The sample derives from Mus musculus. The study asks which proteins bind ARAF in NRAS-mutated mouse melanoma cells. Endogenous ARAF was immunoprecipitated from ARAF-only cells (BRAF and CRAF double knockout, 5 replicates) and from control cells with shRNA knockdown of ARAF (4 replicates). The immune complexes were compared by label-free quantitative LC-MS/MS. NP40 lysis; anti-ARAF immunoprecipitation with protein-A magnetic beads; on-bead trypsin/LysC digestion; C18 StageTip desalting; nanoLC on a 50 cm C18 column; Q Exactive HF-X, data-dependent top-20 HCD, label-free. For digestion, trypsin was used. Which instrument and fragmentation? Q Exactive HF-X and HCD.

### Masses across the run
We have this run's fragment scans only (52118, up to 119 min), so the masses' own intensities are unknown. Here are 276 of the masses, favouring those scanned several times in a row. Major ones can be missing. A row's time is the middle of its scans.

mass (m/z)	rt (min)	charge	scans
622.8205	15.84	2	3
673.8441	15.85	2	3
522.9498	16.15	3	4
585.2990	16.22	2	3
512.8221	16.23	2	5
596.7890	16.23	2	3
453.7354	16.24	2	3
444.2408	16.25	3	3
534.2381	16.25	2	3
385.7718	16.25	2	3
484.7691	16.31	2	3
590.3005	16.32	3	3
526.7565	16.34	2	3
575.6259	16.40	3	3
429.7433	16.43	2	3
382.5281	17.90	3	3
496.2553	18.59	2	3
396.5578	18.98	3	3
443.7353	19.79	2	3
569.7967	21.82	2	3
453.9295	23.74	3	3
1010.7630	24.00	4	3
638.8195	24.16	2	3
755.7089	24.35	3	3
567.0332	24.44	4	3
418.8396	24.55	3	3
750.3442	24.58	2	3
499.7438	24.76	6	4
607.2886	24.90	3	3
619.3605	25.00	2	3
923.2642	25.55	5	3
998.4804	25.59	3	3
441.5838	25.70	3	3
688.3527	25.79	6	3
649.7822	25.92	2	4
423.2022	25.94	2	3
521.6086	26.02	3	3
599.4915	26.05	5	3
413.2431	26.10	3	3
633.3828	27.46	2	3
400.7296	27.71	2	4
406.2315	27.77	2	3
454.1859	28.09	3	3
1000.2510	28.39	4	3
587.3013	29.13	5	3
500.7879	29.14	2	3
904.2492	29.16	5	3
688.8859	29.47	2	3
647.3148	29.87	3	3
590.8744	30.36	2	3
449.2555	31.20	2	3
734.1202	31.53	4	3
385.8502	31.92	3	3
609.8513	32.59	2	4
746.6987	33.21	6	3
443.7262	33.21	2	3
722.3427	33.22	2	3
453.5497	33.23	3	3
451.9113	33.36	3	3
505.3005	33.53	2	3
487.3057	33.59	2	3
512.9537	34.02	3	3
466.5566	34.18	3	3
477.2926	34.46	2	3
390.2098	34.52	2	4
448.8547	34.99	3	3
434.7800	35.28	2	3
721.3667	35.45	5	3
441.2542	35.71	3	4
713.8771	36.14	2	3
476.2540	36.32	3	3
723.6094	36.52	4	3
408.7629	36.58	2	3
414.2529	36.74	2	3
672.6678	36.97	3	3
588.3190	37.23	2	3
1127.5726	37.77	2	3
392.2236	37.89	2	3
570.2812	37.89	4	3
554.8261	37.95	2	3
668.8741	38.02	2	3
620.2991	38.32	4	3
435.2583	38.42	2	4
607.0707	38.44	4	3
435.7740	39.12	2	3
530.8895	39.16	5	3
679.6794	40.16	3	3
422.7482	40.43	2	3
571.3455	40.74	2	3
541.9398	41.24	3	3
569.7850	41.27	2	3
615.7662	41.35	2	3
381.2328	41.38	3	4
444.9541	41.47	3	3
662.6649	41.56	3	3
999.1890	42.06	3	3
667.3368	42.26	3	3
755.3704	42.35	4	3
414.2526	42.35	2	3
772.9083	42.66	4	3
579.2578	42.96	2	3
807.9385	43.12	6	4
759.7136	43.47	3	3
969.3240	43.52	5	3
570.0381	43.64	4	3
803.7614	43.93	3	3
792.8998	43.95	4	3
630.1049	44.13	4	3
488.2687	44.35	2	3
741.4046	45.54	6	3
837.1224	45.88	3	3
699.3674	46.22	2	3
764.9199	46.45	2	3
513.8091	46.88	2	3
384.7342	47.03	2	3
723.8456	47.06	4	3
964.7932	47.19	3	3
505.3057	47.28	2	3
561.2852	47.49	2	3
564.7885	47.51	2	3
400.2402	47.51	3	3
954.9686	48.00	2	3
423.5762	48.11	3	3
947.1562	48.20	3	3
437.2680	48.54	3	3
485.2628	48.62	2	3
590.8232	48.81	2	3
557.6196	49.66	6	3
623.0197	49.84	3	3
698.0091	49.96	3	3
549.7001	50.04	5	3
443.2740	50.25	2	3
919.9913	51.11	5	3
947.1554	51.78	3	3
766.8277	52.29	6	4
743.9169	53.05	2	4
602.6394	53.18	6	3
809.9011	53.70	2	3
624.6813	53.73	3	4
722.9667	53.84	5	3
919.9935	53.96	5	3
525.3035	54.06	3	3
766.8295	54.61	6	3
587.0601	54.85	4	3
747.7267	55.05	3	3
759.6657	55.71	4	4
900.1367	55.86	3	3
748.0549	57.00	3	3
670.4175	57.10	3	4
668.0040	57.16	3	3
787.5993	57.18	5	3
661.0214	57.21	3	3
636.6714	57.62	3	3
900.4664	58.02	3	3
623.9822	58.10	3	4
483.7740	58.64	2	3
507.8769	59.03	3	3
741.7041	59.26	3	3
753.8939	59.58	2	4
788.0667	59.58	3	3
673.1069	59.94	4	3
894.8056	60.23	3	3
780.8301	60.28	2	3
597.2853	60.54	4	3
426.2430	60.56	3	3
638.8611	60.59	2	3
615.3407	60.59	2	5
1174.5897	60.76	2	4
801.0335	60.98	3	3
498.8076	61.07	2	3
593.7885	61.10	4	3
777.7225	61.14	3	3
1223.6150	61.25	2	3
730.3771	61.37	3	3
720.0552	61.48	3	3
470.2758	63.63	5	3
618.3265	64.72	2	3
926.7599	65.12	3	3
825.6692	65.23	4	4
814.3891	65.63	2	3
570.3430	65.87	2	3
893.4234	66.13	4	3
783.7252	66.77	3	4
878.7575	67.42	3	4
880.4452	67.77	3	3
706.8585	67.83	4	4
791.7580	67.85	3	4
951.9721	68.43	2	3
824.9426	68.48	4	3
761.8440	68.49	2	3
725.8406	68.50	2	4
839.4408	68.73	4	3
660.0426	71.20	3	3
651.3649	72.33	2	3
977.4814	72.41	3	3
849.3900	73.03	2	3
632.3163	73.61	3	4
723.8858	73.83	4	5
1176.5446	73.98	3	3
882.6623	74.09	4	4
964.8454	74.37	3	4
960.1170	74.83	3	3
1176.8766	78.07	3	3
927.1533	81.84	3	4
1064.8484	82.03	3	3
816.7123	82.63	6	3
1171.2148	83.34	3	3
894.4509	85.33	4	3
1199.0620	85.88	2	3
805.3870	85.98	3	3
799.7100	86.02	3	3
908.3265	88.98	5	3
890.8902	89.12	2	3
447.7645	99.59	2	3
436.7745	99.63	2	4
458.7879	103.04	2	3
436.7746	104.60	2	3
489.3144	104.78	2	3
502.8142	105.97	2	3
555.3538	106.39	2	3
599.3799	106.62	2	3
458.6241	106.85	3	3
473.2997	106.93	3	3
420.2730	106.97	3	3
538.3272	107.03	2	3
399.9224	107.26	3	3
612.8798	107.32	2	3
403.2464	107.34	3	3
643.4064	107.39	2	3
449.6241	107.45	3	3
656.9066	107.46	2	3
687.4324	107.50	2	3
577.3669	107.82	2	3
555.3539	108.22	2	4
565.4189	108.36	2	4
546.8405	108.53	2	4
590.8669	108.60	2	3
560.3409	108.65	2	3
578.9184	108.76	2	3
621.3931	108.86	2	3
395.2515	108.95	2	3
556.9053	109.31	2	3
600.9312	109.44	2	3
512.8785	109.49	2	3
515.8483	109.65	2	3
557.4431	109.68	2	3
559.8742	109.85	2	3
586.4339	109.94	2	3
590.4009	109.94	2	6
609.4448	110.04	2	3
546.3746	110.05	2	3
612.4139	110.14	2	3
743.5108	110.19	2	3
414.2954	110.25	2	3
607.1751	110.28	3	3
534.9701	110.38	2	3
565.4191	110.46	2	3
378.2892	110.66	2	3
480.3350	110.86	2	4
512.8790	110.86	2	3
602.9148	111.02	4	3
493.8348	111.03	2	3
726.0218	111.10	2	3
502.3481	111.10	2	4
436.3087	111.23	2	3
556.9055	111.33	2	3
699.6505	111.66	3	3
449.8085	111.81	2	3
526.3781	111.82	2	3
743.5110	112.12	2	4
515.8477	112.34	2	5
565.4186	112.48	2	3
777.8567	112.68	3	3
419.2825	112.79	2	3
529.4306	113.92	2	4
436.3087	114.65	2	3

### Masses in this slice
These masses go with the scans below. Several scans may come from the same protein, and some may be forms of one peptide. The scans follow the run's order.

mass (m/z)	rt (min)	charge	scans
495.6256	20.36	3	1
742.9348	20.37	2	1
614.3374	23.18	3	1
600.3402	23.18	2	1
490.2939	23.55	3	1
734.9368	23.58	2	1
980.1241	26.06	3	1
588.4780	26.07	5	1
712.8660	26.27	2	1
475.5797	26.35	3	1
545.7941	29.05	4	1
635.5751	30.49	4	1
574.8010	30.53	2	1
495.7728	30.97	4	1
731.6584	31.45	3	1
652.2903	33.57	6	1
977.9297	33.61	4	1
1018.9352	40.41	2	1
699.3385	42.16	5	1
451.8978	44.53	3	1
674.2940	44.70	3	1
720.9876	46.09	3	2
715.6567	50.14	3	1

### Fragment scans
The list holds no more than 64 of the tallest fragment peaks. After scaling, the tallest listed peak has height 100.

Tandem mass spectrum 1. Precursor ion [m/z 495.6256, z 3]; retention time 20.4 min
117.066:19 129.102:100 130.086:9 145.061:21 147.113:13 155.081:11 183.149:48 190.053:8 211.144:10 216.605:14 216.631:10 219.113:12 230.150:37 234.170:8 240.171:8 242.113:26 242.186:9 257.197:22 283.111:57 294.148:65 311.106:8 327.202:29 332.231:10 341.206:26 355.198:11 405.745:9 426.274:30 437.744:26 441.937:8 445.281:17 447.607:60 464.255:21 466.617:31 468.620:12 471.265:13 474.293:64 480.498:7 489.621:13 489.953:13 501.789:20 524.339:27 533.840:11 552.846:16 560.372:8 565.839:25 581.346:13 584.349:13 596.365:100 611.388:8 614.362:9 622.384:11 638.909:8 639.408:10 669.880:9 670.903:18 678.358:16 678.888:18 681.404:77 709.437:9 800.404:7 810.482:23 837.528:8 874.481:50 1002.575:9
Possible identities:
1. SGPIKKPVLRDM[+15.9949]K (0.99)
Protein: Protein PRRC2C (Prrc2c, Q3TLH4)
Peak identities:
147.113,y1
294.148,y2
678.358,y5
874.481,y7
437.744,y7++
1002.575,y8
501.789,y8++
565.839,y9++
622.384,y10++
670.903,y11++
447.607,y11+++
466.617,y12+++
145.061,b2
242.113,b3
355.198,b4
611.388,b6
596.365,b11++
669.880,b12++
129.102,y1-H2O
130.086,y1-NH3
230.150,y2-CH4SO
614.362,y5-CH4SO
810.482,y7-CH4SO
405.745,y7-CH4SO++
533.840,y9-CH4SO++
638.909,y11-CH4SO++
117.066,a2
327.202,a4
474.293,parent-CH4SO+++
489.621,parent-H2O+++
489.953,parent-NH3+++
639.408,y11-CH4SO++ isotope

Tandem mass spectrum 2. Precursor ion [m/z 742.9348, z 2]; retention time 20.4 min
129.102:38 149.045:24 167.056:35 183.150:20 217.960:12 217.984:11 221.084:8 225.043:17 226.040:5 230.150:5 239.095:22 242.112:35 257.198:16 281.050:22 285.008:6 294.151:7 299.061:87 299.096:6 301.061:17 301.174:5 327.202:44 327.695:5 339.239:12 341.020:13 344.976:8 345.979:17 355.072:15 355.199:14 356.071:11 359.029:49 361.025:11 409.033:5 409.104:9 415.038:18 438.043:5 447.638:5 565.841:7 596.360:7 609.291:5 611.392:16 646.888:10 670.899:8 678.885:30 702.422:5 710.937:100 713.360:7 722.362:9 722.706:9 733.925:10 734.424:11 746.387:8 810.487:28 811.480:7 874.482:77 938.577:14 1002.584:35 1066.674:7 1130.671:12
Same neutral mass as scan 1, in a different charge state and at about the same time. Recurring here: that scan's b4, b6, b11++, y2, y7, y8, y9++ and y11++.
Possible identities:
1. SGPIKKPVLRDM[+15.9949]K (0.99)
Protein: Protein PRRC2C (Prrc2c, Q3TLH4)
Peak identities:
294.151,y2
874.482,y7
1002.584,y8
1130.671,y9
565.841,y9++
670.899,y11++
242.112,b3
355.199,b4
611.392,b6
596.360,b11++
129.102,y1-H2O
230.150,y2-CH4SO
810.487,y7-CH4SO
938.577,y8-CH4SO
1066.674,y9-CH4SO
327.202,a4
710.937,parent-CH4SO++
733.925,parent-H2O++
734.424,parent-NH3++
339.239,int. PIK

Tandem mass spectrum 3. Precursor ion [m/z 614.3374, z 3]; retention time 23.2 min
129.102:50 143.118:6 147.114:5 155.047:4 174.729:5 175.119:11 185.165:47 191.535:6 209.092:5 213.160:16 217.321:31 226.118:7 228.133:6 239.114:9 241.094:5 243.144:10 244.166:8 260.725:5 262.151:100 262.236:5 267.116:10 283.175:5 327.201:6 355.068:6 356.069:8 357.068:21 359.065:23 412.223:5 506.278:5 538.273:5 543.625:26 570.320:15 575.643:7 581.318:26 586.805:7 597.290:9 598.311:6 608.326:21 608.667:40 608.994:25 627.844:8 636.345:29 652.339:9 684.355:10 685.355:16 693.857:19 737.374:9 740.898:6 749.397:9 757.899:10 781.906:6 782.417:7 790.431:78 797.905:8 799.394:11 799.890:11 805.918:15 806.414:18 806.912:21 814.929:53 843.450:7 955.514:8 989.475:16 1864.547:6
Possible identities:
1. VINKDVGIERSRPDSR (0.90)
Protein: Protein PRRC2C (Prrc2c, Q3TLH4)
Peak identities:
175.119,y1
262.151,y2
586.805,y10++
636.345,y11++
693.857,y12++
757.899,y13++
814.929,y14++
581.318,y15+++
213.160,b2
327.201,b3
570.320,b5
790.431,b14++
749.397,y13-NH3++
805.918,y14-H2O++
806.414,y14-NH3++
781.906,b14-NH3++
185.165,a2
608.326,parent-H2O+++
608.667,parent-NH3+++
228.133,int. IN
243.144,int. NK
806.912,y14-NH3++ isotope

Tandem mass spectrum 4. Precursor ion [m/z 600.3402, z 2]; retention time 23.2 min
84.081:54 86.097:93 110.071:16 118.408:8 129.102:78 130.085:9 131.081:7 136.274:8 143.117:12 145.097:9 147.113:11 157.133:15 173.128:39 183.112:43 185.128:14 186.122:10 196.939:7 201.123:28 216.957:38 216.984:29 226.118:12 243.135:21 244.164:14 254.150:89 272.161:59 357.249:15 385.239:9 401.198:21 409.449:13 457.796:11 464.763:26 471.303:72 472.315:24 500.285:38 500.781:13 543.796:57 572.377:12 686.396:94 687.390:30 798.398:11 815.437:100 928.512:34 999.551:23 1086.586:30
Possible identities:
1. ISALESQPARK (0.99)
Protein: Protein PRRC2C (Prrc2c, Q3TLH4)
Peak identities:
147.113,y1
471.303,y4
686.396,y6
815.437,y7
928.512,y8
464.763,y8++
999.551,y9
500.285,y9++
1086.586,y10
543.796,y10++
201.123,b2
272.161,b3
385.239,b4
129.102,y1-H2O
130.085,y1-NH3
798.398,y7-NH3
183.112,b2-H2O
254.150,b3-H2O
173.128,a2
244.164,a3
357.249,a4
157.133,int. AL-CO
185.128,int. AL
226.118,int. QP
243.135,int. LE
84.081,immonium K-NH3
86.097,immonium L/I

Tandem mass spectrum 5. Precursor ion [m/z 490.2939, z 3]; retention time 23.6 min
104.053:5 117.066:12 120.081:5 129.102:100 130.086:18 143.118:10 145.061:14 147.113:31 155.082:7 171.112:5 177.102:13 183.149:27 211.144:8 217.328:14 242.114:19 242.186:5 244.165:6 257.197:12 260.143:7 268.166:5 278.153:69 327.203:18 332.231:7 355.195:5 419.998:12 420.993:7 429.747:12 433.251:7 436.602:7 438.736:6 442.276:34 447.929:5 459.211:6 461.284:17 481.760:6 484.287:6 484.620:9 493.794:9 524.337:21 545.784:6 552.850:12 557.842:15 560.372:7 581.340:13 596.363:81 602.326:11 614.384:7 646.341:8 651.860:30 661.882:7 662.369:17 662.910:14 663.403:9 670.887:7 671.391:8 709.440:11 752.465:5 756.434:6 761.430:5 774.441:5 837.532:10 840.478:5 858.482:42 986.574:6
Against scan 1, the neutral mass is about 16.00 Da lighter. The peaks in common include scan 1's b2, b3, b4, b11++ and y1. Moved by the same mass, divided by the ion's charge: that scan's b12++ to 661.882, y2 to 278.153, y5 to 662.369, y7 to 858.482, y7++ to 429.747.
Possible identities:
1. SGPIKKPVLRDMK (0.99)
Protein: Protein PRRC2C (Prrc2c, Q3TLH4)
Peak identities:
147.113,y1
278.153,y2
662.369,y5
761.430,y6
858.482,y7
429.747,y7++
986.574,y8
493.794,y8++
557.842,y9++
614.384,y10++
662.910,y11++
442.276,y11+++
461.284,y12+++
145.061,b2
242.114,b3
355.195,b4
596.363,b11++
661.882,b12++
129.102,y1-H2O
130.086,y1-NH3
260.143,y2-H2O
840.478,y7-H2O
117.066,a2
327.203,a4
484.287,parent-H2O+++
484.620,parent-NH3+++
155.082,int. GP
183.149,int. PI-CO
211.144,int. PI
242.186,int. IK
257.197,int. KK
268.166,int. GPI
581.340,int. PVLRD
104.053,immonium M

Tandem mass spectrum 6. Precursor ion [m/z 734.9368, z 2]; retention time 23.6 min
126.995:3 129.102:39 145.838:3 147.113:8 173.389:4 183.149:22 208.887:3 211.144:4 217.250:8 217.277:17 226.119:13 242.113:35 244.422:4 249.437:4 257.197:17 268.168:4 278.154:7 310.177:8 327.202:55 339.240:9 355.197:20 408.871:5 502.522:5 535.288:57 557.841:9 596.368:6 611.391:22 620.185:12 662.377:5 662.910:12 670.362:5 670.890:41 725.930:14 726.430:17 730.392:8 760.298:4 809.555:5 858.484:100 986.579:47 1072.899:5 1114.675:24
Same neutral mass as scan 5, at another charge and at about the same time. The peaks in common include that scan's b11++, y1, y2, y5, y7, y8, y9++ and y11++.
Possible identities:
1. SGPIKKPVLRDMK (0.99)
Protein: Protein PRRC2C (Prrc2c, Q3TLH4)
Peak identities:
147.113,y1
278.154,y2
662.377,y5
858.484,y7
986.579,y8
1114.675,y9
557.841,y9++
662.910,y11++
242.113,b3
355.197,b4
611.391,b6
596.368,b11++
129.102,y1-H2O
327.202,a4
725.930,parent-H2O++
726.430,parent-NH3++
183.149,int. PI-CO
211.144,int. PI
257.197,int. KK
268.168,int. GPI
339.240,int. PIK

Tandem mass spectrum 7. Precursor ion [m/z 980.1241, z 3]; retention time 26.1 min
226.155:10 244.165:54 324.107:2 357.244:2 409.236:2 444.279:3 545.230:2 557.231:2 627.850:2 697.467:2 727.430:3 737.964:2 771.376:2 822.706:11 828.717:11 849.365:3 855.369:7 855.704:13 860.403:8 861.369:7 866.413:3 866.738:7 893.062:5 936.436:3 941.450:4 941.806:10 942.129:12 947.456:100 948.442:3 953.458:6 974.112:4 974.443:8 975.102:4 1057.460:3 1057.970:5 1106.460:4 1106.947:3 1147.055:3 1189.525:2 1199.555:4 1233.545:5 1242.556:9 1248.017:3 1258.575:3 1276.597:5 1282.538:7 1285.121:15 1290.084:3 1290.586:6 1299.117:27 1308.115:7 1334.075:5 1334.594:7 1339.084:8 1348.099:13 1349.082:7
Possible identities:
1. RS[+79.9663]VSHGSNHAQNAEEQRNEPSVSIPK (0.55)
2. RSVS[+79.9663]HGSNHAQNAEEQRNEPSVSIPK (0.10)
3. RSVSHGS[+79.9663]NHAQNAEEQRNEPSVSIPK (0.05)
4. something else (0.30)
Protein: Protein PRRC2C (Prrc2c, Q3TLH4), if the peptide is right
Peak identities for the leading candidate:
244.165,y2
357.244,y3
444.279,y4
727.430,y7
627.850,y11++
1258.575,y23++
1308.115,y24++
324.107,b2
557.231,b10++
1106.460,b19++
1248.017,b22++
1348.099,b24++
226.155,y2-H2O
1057.460,b19-H3PO4++
1189.525,b21-H2O++
1242.556,b23-H3PO4++
1282.538,b23-H2O++
1299.117,b24-H3PO4++
1339.084,b24-H2O++
947.456,parent-H3PO4+++
974.112,parent-H2O+++
974.443,parent-NH3+++
1057.970,b19-H3PO4++ isotope

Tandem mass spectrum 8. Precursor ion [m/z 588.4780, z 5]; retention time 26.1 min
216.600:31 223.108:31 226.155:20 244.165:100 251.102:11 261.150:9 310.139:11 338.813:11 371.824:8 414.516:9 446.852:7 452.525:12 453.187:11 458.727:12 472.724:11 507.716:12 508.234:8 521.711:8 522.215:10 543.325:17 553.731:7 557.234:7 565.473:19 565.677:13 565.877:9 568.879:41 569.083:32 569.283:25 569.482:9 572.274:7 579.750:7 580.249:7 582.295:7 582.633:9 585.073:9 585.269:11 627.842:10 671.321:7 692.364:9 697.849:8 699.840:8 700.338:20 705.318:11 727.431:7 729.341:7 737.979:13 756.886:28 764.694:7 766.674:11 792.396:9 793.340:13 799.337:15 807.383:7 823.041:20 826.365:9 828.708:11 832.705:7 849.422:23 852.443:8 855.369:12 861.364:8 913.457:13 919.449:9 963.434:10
Possible identities:
1. RSVS[+79.9663]HGSNHAQNAEEQRNEPSVSIPK (0.40)
2. RSVSHGS[+79.9663]NHAQNAEEQRNEPSVSIPK (0.30)
3. RS[+79.9663]VSHGSNHAQNAEEQRNEPSVSIPK (0.25)
Protein: Protein PRRC2C (Prrc2c, Q3TLH4)
Peak identities for the leading candidate:
244.165,y2
727.431,y7
627.842,y11++
692.364,y12++
756.886,y13++
792.396,y14++
849.422,y15++
913.457,y16++
764.694,y21+++
453.187,b8++
521.711,b9++
557.234,b10++
371.824,b10+++
414.516,b11+++
452.525,b12+++
737.979,b19+++
799.337,b21+++
861.364,b23+++
226.155,y2-H2O
807.383,b8-H3PO4
472.724,b9-H3PO4++
572.274,b11-H3PO4++
729.341,b14-H3PO4++
568.879,parent-H3PO4^5
585.073,parent-NH3^5
522.215,b9++ isotope
569.083,parent-H3PO4^5 isotope
569.283,parent-H3PO4^5 2nd isotope
569.482,parent-H3PO4^5 3rd isotope
585.269,parent-NH3^5 isotope

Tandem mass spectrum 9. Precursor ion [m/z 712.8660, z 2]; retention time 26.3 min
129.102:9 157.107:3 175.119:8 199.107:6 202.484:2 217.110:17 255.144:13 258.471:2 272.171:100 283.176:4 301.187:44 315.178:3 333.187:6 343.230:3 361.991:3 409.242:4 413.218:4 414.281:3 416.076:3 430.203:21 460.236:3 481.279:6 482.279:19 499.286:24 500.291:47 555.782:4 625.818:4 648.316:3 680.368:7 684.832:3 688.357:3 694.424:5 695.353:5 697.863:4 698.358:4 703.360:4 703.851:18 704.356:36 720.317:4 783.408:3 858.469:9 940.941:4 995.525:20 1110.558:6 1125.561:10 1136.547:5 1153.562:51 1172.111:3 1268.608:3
Possible identities:
1. SARDHGISLSEPR (0.99)
Protein: Protein PRRC2C (Prrc2c, Q3TLH4)
Peak identities:
175.119,y1
272.171,y2
688.357,y6
858.469,y8
995.525,y9
1110.558,y10
555.782,y10++
315.178,b3
430.203,b4
1153.562,b11
625.818,b12++
157.107,y1-H2O
255.144,y2-NH3
460.236,b9-H2O++
1136.547,b11-NH3
1125.561,a11
703.851,parent-H2O++
704.356,parent-NH3++

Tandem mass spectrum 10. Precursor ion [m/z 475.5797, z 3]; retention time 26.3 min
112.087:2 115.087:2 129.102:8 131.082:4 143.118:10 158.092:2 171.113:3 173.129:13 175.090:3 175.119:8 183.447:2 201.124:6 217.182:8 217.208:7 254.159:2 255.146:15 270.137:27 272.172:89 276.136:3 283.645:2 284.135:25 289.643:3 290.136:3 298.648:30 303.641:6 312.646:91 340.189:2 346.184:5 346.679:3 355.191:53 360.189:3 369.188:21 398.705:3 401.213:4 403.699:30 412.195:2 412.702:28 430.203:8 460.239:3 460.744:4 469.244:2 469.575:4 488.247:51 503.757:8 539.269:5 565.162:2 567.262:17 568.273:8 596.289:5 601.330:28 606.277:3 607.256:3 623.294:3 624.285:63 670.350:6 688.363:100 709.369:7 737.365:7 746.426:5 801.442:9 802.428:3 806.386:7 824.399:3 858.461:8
Same neutral mass as scan 9, at another charge and at about the same time. The peaks in common include that scan's b4, y1, y2, y6 and y8.
Possible identities:
1. SARDHGISLSEPR (0.99)
Protein: Protein PRRC2C (Prrc2c, Q3TLH4)
Peak identities:
175.119,y1
272.172,y2
401.213,y3
488.247,y4
601.330,y5
688.363,y6
801.442,y7
858.461,y8
158.092,b3++
430.203,b4
567.262,b5
284.135,b5++
624.285,b6
312.646,b6++
737.365,b7
369.188,b7++
824.399,b8
412.702,b8++
469.244,b9++
254.159,y2-H2O
255.146,y2-NH3
670.350,y6-H2O
412.195,b4-H2O
606.277,b6-H2O
607.256,b6-NH3
303.641,b6-H2O++
806.386,b8-H2O
403.699,b8-H2O++
460.239,b9-H2O++
503.757,b10-H2O++
568.273,b11-H2O++
131.082,a2
539.269,a5
596.289,a6
709.369,a7
469.575,parent-H2O+++
143.118,int. GI-CO
171.113,int. GI
173.129,int. IS-CO
201.124,int. IS
112.087,immonium R-NH3

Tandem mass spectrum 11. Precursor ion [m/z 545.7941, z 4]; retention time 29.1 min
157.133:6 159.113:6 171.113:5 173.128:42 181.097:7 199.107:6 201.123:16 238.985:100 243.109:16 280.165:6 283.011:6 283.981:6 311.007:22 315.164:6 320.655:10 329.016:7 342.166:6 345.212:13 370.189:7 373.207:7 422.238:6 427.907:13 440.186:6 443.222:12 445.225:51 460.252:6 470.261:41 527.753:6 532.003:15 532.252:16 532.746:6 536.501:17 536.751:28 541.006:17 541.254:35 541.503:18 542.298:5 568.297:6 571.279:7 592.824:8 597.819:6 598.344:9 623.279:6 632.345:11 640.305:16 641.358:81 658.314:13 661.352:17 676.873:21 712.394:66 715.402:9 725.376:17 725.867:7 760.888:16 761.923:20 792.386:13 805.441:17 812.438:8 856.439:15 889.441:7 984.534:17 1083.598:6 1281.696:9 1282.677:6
Possible identities:
1. TVNQQSVAAPTVKEEKPPEK (0.99)
Protein: Protein PRRC2C (Prrc2c, Q3TLH4)
Peak identities:
373.207,y3
470.261,y4
598.344,y5
856.439,y7
984.534,y8
1083.598,y9
542.298,y9++
592.824,y10++
1281.696,y11
641.358,y11++
427.907,y11+++
676.873,y12++
712.394,y13++
761.923,y14++
805.441,y15++
201.123,b2
315.164,b3
443.222,b4
571.279,b5
658.314,b6
632.345,y11-H2O++
640.305,b6-H2O
173.128,a2
171.113,int. VA
181.097,int. PT-H2O
199.107,int. PT
243.109,int. NQ

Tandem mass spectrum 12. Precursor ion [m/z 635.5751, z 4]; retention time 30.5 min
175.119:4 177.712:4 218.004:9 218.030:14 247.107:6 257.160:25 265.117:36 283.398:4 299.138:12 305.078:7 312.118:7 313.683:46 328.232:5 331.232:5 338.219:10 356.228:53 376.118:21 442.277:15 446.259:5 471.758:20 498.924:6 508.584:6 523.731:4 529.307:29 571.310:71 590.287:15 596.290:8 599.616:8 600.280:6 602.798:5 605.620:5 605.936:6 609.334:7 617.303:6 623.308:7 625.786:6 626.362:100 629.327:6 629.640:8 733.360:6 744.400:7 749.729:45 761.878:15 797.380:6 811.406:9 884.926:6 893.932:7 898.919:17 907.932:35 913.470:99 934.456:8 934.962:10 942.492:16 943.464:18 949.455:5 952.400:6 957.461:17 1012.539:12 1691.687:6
Possible identities:
1. EYPQYRDNKPRTEHVPSGPLR (0.90)
Protein: Protein PRRC2C (Prrc2c, Q3TLH4)
Peak identities:
175.119,y1
442.277,y4
529.307,y5
626.362,y6
313.683,y6++
749.729,y19+++
952.400,b7
907.932,b14++
605.620,b14+++
957.461,b15++
609.334,y6-NH3
898.919,b14-H2O++
265.117,a2

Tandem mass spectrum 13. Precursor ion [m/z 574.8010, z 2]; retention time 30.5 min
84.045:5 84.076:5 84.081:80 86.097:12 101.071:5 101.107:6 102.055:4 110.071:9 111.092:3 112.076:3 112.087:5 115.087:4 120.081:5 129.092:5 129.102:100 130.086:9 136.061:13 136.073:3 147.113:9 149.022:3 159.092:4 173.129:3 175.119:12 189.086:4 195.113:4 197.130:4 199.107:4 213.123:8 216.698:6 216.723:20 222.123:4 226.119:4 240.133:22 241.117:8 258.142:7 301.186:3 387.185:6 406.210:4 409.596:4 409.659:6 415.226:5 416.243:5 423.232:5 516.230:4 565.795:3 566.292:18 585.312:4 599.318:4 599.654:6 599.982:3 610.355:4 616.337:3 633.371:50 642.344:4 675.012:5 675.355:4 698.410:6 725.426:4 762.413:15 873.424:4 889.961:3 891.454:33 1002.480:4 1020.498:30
Possible identities:
1. KEEEPIFTR (0.99)
Protein: Protein PRRC2C (Prrc2c, Q3TLH4)
Peak identities:
175.119,y1
423.232,y3
633.371,y5
762.413,y6
891.454,y7
1020.498,y8
258.142,b2
387.185,b3
516.230,b4
873.424,b7
406.210,y3-NH3
616.337,y5-NH3
1002.480,y8-H2O
240.133,b2-H2O
241.117,b2-NH3
101.107,a1
565.795,parent-H2O++
566.292,parent-NH3++
84.045,immonium E-H2O
84.081,immonium K-NH3
86.097,immonium L/I
102.055,immonium E
112.087,immonium R-NH3
120.081,immonium F

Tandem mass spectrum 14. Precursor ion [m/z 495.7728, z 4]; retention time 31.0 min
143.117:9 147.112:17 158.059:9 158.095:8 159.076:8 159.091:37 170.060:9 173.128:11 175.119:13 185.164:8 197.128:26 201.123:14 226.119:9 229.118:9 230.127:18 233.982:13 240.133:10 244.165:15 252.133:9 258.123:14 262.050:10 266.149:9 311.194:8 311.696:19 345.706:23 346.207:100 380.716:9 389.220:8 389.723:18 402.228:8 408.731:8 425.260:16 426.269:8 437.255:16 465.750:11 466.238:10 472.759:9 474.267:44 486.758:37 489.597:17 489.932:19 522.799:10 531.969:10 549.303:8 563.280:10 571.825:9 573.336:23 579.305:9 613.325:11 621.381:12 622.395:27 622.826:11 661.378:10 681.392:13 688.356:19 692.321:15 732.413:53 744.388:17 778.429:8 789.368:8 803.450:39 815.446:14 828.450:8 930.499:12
Possible identities:
1. EEKPPEKVINKDVGIER (0.99)
Protein: Protein PRRC2C (Prrc2c, Q3TLH4)
Peak identities:
175.119,y1
474.267,y4
573.336,y5
688.356,y6
408.731,y7++
930.499,y8
465.750,y8++
571.825,y10++
531.969,y14+++
158.095,y1-NH3
563.280,b5-H2O
692.321,b6-H2O

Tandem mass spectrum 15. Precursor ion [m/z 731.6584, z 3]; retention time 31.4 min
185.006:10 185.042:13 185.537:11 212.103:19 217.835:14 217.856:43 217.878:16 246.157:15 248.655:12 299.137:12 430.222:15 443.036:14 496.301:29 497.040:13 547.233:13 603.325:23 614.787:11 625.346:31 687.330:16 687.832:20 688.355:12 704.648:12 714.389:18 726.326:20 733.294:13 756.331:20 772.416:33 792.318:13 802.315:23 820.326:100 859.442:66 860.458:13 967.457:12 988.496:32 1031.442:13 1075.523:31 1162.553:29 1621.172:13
Possible identities:
1. RDQM[+15.9949]EGSPNSSESFEHIAR (0.99)
Protein: Protein PRRC2C (Prrc2c, Q3TLH4)
Peak identities:
246.157,y2
496.301,y4
248.655,y4++
625.346,y5
772.416,y6
859.442,y7
430.222,y7++
988.496,y8
1075.523,y9
1162.553,y10
687.330,y12++
547.233,b4
733.294,b6
820.326,b7
756.331,b7-CH4SO
802.315,b7-H2O
212.103,int. PN
299.137,int. SPN
687.832,y12++ isotope

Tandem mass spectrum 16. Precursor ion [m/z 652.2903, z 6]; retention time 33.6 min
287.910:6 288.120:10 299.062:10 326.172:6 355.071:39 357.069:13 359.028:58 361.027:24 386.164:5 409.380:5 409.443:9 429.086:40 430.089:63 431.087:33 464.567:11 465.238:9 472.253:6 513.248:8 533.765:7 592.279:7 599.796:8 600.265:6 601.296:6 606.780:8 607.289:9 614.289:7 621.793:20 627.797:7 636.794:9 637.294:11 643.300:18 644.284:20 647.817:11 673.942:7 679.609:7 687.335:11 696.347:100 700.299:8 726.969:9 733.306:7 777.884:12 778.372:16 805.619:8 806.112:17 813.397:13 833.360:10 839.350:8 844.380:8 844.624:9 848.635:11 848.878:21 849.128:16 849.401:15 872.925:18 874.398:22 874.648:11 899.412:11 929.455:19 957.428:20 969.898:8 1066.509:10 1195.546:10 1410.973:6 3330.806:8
Possible identities:
1. SAEETGDARPETAMDHEHM[+15.9949]TAAYPVEHSQLETHSK (0.45)
2. SAEETGDARPETAM[+15.9949]DHEHMTAAYPVEHSQLETHSK (0.45)
Protein: Protein PRRC2C (Prrc2c, Q3TLH4)
Peak identities for the leading candidate:
472.253,y4
601.296,y5
929.455,y8
465.238,y8++
1066.509,y9
533.765,y9++
647.817,y11++
696.347,y12++
464.567,y12+++
777.884,y13++
813.397,y14++
288.120,b3
687.335,y12-H2O++
326.172,int. PVE

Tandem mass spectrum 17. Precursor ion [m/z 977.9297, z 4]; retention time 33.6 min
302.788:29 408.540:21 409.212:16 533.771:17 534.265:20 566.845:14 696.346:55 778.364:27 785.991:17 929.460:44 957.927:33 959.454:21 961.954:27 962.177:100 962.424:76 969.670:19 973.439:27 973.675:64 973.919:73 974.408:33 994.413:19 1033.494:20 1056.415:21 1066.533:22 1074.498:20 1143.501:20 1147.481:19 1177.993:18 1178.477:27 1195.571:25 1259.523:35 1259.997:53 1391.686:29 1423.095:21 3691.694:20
Possible identities:
1. SAEETGDARPETAM[+15.9949]DHEHMTAAYPVEHSQLETHSK (0.50)
2. SAEETGDARPETAMDHEHM[+15.9949]TAAYPVEHSQLETHSK (0.10)
3. something else (0.40)
Protein: Protein PRRC2C (Prrc2c, Q3TLH4), if the peptide is right
Peak identities for the leading candidate:
929.460,y8
1066.533,y9
533.771,y9++
1195.571,y10
1391.686,y12
696.346,y12++
1033.494,y18++
1143.501,b11
1056.415,b19++
1177.993,b22++
1259.523,b23++
973.439,parent-H2O++++
973.675,parent-NH3++++
973.919,parent-NH3++++ isotope

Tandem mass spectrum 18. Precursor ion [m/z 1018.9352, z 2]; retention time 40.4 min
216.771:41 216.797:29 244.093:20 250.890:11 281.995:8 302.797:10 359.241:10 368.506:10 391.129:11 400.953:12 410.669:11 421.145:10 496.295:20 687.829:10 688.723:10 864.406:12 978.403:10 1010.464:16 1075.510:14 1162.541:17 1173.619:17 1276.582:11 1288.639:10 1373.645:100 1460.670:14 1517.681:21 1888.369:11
Relative to scan 15, this peptide measures about 156.10 Da lighter. The peaks in common include that scan's y4, y9 and y10. Moved by the same mass: scan 15's b4 to 391.129 (b3 here).
Possible identities:
1. DQM[+15.9949]EGSPNSSESFEHIAR (0.99)
Protein: Protein PRRC2C (Prrc2c, Q3TLH4)
Peak identities:
359.241,y3
496.295,y4
1075.510,y9
1162.541,y10
1276.582,y11
1373.645,y12
1460.670,y13
1517.681,y14
244.093,b2
391.129,b3

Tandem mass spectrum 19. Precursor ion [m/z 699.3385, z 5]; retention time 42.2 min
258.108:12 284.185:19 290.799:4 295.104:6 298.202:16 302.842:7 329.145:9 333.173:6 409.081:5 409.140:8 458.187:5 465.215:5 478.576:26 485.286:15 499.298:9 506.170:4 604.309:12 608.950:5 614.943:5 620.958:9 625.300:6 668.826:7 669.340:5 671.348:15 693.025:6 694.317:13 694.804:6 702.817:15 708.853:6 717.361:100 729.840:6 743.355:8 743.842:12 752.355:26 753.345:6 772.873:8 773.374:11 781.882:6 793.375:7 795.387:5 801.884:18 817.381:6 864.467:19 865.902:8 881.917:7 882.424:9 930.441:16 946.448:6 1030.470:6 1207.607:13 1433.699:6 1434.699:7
Possible identities:
1. QDSNRSEKETTQVVQEAEPESGAQPRPGYFK (0.90)
Protein: Protein PRRC2C (Prrc2c, Q3TLH4)
Peak identities:
864.467,y7
1207.607,y11
604.309,y11++
668.826,y12++
1433.699,y13
717.361,y13++
478.576,y13+++
781.882,y14++
817.381,y15++
881.917,y16++
773.374,y21+++
702.817,b12++
752.355,b13++
801.884,b14++
865.902,b15++
930.441,b16++
1030.470,b18++
708.853,y13-NH3++
772.873,y14-H2O++
694.317,b12-NH3++
743.355,b13-H2O++
743.842,b13-NH3++
793.375,b14-NH3++
258.108,int. QE
329.145,int. QEA
458.187,int. QEAE
882.424,y16++ isotope
1434.699,y13 isotope

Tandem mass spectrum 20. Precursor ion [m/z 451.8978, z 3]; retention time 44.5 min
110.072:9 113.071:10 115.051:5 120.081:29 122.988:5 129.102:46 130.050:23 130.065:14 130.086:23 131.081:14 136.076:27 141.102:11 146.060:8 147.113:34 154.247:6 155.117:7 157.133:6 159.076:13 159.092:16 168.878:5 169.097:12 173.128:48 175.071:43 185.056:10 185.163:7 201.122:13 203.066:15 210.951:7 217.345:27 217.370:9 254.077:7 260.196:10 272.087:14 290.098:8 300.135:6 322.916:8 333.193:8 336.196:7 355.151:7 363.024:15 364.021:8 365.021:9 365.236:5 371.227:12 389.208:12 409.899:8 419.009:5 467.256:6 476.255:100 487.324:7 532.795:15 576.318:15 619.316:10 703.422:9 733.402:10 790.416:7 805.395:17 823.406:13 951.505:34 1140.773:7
Possible identities:
1. DSSLPTRTYWK (0.99)
Protein: Protein PRRC2C (Prrc2c, Q3TLH4)
Peak identities:
147.113,y1
333.193,y2
951.505,y7
476.255,y7++
532.795,y8++
576.318,y9++
203.066,b2
290.098,b3
129.102,y1-H2O
130.086,y1-NH3
467.256,y7-H2O++
185.056,b2-H2O
272.087,b3-H2O
175.071,a2
173.128,int. SL-CO
201.122,int. SL
619.316,int. PTRTY
805.395,int. PTRTYW
136.076,immonium Y
159.092,immonium W

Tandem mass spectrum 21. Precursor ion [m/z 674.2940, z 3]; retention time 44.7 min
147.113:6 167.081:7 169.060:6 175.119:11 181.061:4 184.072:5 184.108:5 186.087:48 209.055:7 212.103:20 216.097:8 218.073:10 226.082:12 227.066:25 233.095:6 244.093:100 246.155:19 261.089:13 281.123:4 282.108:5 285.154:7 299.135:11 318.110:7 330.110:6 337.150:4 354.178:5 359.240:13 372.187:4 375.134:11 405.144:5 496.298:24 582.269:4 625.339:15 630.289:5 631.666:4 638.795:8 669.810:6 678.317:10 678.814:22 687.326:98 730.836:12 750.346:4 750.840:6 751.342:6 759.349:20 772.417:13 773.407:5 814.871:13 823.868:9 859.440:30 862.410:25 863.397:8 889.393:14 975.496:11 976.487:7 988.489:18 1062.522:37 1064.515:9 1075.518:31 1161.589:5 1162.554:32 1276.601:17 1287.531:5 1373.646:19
Compared with scan 18, the neutral mass is about 16.00 Da lighter. The peaks in common include that scan's b2, y3, y4, y9, y10, y11 and y12. Shifted by that mass: that scan's b3 to 375.134.
Possible identities:
1. DQMEGSPNSSESFEHIAR (0.99)
Protein: Protein PRRC2C (Prrc2c, Q3TLH4)
Peak identities:
175.119,y1
246.155,y2
359.240,y3
496.298,y4
625.339,y5
772.417,y6
859.440,y7
988.489,y8
1075.518,y9
1162.554,y10
1276.601,y11
638.795,y11++
1373.646,y12
687.326,y12++
730.836,y13++
759.349,y14++
823.868,y15++
889.393,y16++
244.093,b2
375.134,b3
630.289,y11-NH3++
678.317,y12-H2O++
678.814,y12-NH3++
750.346,y14-H2O++
750.840,y14-NH3++
814.871,y15-H2O++
226.082,b2-H2O
227.066,b2-NH3
216.097,a2
184.108,int. PN-CO
212.103,int. PN
233.095,int. ME-CO
261.089,int. ME
281.123,int. SPN-H2O
299.135,int. SPN
318.110,int. MEG
405.144,int. MEGS
751.342,y14-NH3++ isotope
Probable second peptide in the scan: ANVSINNENLMK (2+, m/z 673.84): y1 147.113, b2 186.087, b3 285.154, b4 372.187, y7 862.410, y8 975.496, y9 1062.522, y10 1161.589

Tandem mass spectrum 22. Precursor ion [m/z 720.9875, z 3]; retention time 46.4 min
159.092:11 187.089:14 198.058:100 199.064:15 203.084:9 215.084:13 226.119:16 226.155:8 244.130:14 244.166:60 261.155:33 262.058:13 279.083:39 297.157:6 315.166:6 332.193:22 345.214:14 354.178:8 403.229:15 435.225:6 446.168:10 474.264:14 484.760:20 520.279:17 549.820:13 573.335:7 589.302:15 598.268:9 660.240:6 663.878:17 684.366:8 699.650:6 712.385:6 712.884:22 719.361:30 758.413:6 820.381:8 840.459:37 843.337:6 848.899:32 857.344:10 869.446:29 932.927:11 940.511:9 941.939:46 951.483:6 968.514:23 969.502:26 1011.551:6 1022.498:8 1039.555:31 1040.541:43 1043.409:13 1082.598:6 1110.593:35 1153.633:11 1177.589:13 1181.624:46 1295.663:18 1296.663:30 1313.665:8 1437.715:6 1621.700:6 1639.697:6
Possible identities:
1. MM[+15.9949]WGSDPYHAEPQQAATPK (0.80)
2. M[+15.9949]MWGSDPYHAEPQQAATPK (0.15)
Protein: Protein PRRC2C (Prrc2c, Q3TLH4)
Peak identities for the leading candidate:
244.166,y2
345.214,y3
840.459,y8
969.502,y9
1040.541,y10
1177.589,y11
589.302,y11++
1437.715,y13
719.361,y13++
820.381,y15++
848.899,y16++
941.939,y17++
279.083,b2
226.155,y2-H2O
951.483,y9-H2O
932.927,y17-H2O++
215.084,b2-CH4SO
660.240,b6-CH4SO
226.119,int. AAT-H2O
244.130,int. AAT
354.178,int. PQQ
446.168,int. WGSD
159.092,immonium W
Probable second peptide in the scan: DLDRIAGQVAAANK (2+, m/z 721.39): y2 261.155, y3 332.193, y4 403.229, y5 474.264, y6 573.335, b6 684.366, y8 758.413, b8 869.446, b9 968.514, b10 1039.555, b11 1110.593, b12 1181.624, b13 1295.663

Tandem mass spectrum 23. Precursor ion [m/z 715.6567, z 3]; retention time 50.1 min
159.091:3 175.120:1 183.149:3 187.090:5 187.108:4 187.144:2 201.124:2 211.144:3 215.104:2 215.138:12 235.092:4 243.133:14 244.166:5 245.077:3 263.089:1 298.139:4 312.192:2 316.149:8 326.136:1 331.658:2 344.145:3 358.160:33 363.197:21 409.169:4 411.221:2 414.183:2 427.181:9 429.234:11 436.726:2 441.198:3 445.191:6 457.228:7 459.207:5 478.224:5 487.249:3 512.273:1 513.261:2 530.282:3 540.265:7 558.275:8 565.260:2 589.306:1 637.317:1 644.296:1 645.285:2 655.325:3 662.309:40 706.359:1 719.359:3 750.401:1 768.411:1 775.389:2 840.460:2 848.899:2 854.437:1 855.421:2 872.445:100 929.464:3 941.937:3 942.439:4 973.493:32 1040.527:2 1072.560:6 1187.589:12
Possible identities:
1. MMWGSDPYHAEPQQAATPK (0.90)
Protein: Protein PRRC2C (Prrc2c, Q3TLH4)
Peak identities:
244.166,y2
840.460,y8
1040.527,y10
589.306,y11++
719.359,y13++
848.899,y16++
941.937,y17++
263.089,b2
363.197,y7-H2O++
662.309,y12-NH3++
245.077,b2-H2O
235.092,a2
298.139,int. AEP
159.091,immonium W
942.439,y17++ isotope
Probable second peptide in the scan: IEDVTPIPSDSTR (2+, m/z 715.36): y1 175.120, b2 243.133, b3 358.160, b4 457.228, y4 478.224, b5 558.275, y5 565.260, b7 768.411, y7 775.389, y8 872.445, y9 973.493, y10 1072.560, y11 1187.589

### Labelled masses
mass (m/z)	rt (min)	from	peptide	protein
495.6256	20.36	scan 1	SGPIKKPVLRDM[+15.9949]K	Prrc2c
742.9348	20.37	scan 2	SGPIKKPVLRDM[+15.9949]K	Prrc2c
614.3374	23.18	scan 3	VINKDVGIERSRPDSR	Prrc2c
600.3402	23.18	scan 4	ISALESQPARK	Prrc2c
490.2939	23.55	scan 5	SGPIKKPVLRDMK	Prrc2c
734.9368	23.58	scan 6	SGPIKKPVLRDMK	Prrc2c
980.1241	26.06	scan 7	RS[+79.9663]VSHGSNHAQNAEEQRNEPSVSIPK (uncertain)	Prrc2c, if the peptide is right
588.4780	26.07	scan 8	RSVS[+79.9663]HGSNHAQNAEEQRNEPSVSIPK (site uncertain)	Prrc2c
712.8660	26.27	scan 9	SARDHGISLSEPR	Prrc2c
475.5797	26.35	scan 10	SARDHGISLSEPR	Prrc2c
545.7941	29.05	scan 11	TVNQQSVAAPTVKEEKPPEK	Prrc2c
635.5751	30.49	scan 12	EYPQYRDNKPRTEHVPSGPLR	Prrc2c
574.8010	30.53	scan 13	KEEEPIFTR	Prrc2c
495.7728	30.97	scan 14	EEKPPEKVINKDVGIER	Prrc2c
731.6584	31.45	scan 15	RDQM[+15.9949]EGSPNSSESFEHIAR	Prrc2c
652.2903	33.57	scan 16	SAEETGDARPETAMDHEHM[+15.9949]TAAYPVEHSQLETHSK (site uncertain)	Prrc2c
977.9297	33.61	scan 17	SAEETGDARPETAM[+15.9949]DHEHMTAAYPVEHSQLETHSK (uncertain)	Prrc2c, if the peptide is right
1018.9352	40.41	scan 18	DQM[+15.9949]EGSPNSSESFEHIAR	Prrc2c
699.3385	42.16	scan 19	QDSNRSEKETTQVVQEAEPESGAQPRPGYFK	Prrc2c
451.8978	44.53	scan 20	DSSLPTRTYWK	Prrc2c
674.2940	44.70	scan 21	DQMEGSPNSSESFEHIAR	Prrc2c
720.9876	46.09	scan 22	MM[+15.9949]WGSDPYHAEPQQAATPK (site uncertain)	Prrc2c
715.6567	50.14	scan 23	MMWGSDPYHAEPQQAATPK	Prrc2c

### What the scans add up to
- Scans 1, 2, 3, 4, 5, 6, 8, 9, 10, 11, 12, 13, 14, 15, 16, 18, 19, 20, 21, 22 and 23: 15 peptides of Protein PRRC2C (Prrc2c, Q3TLH4). These scans cover residues 599-638, 749-834, 887-923, 988-1000, 1094-1129, 1135-1145 and 1190-1210 of its 2846 residues. Scans 7 and 17 may belong here too.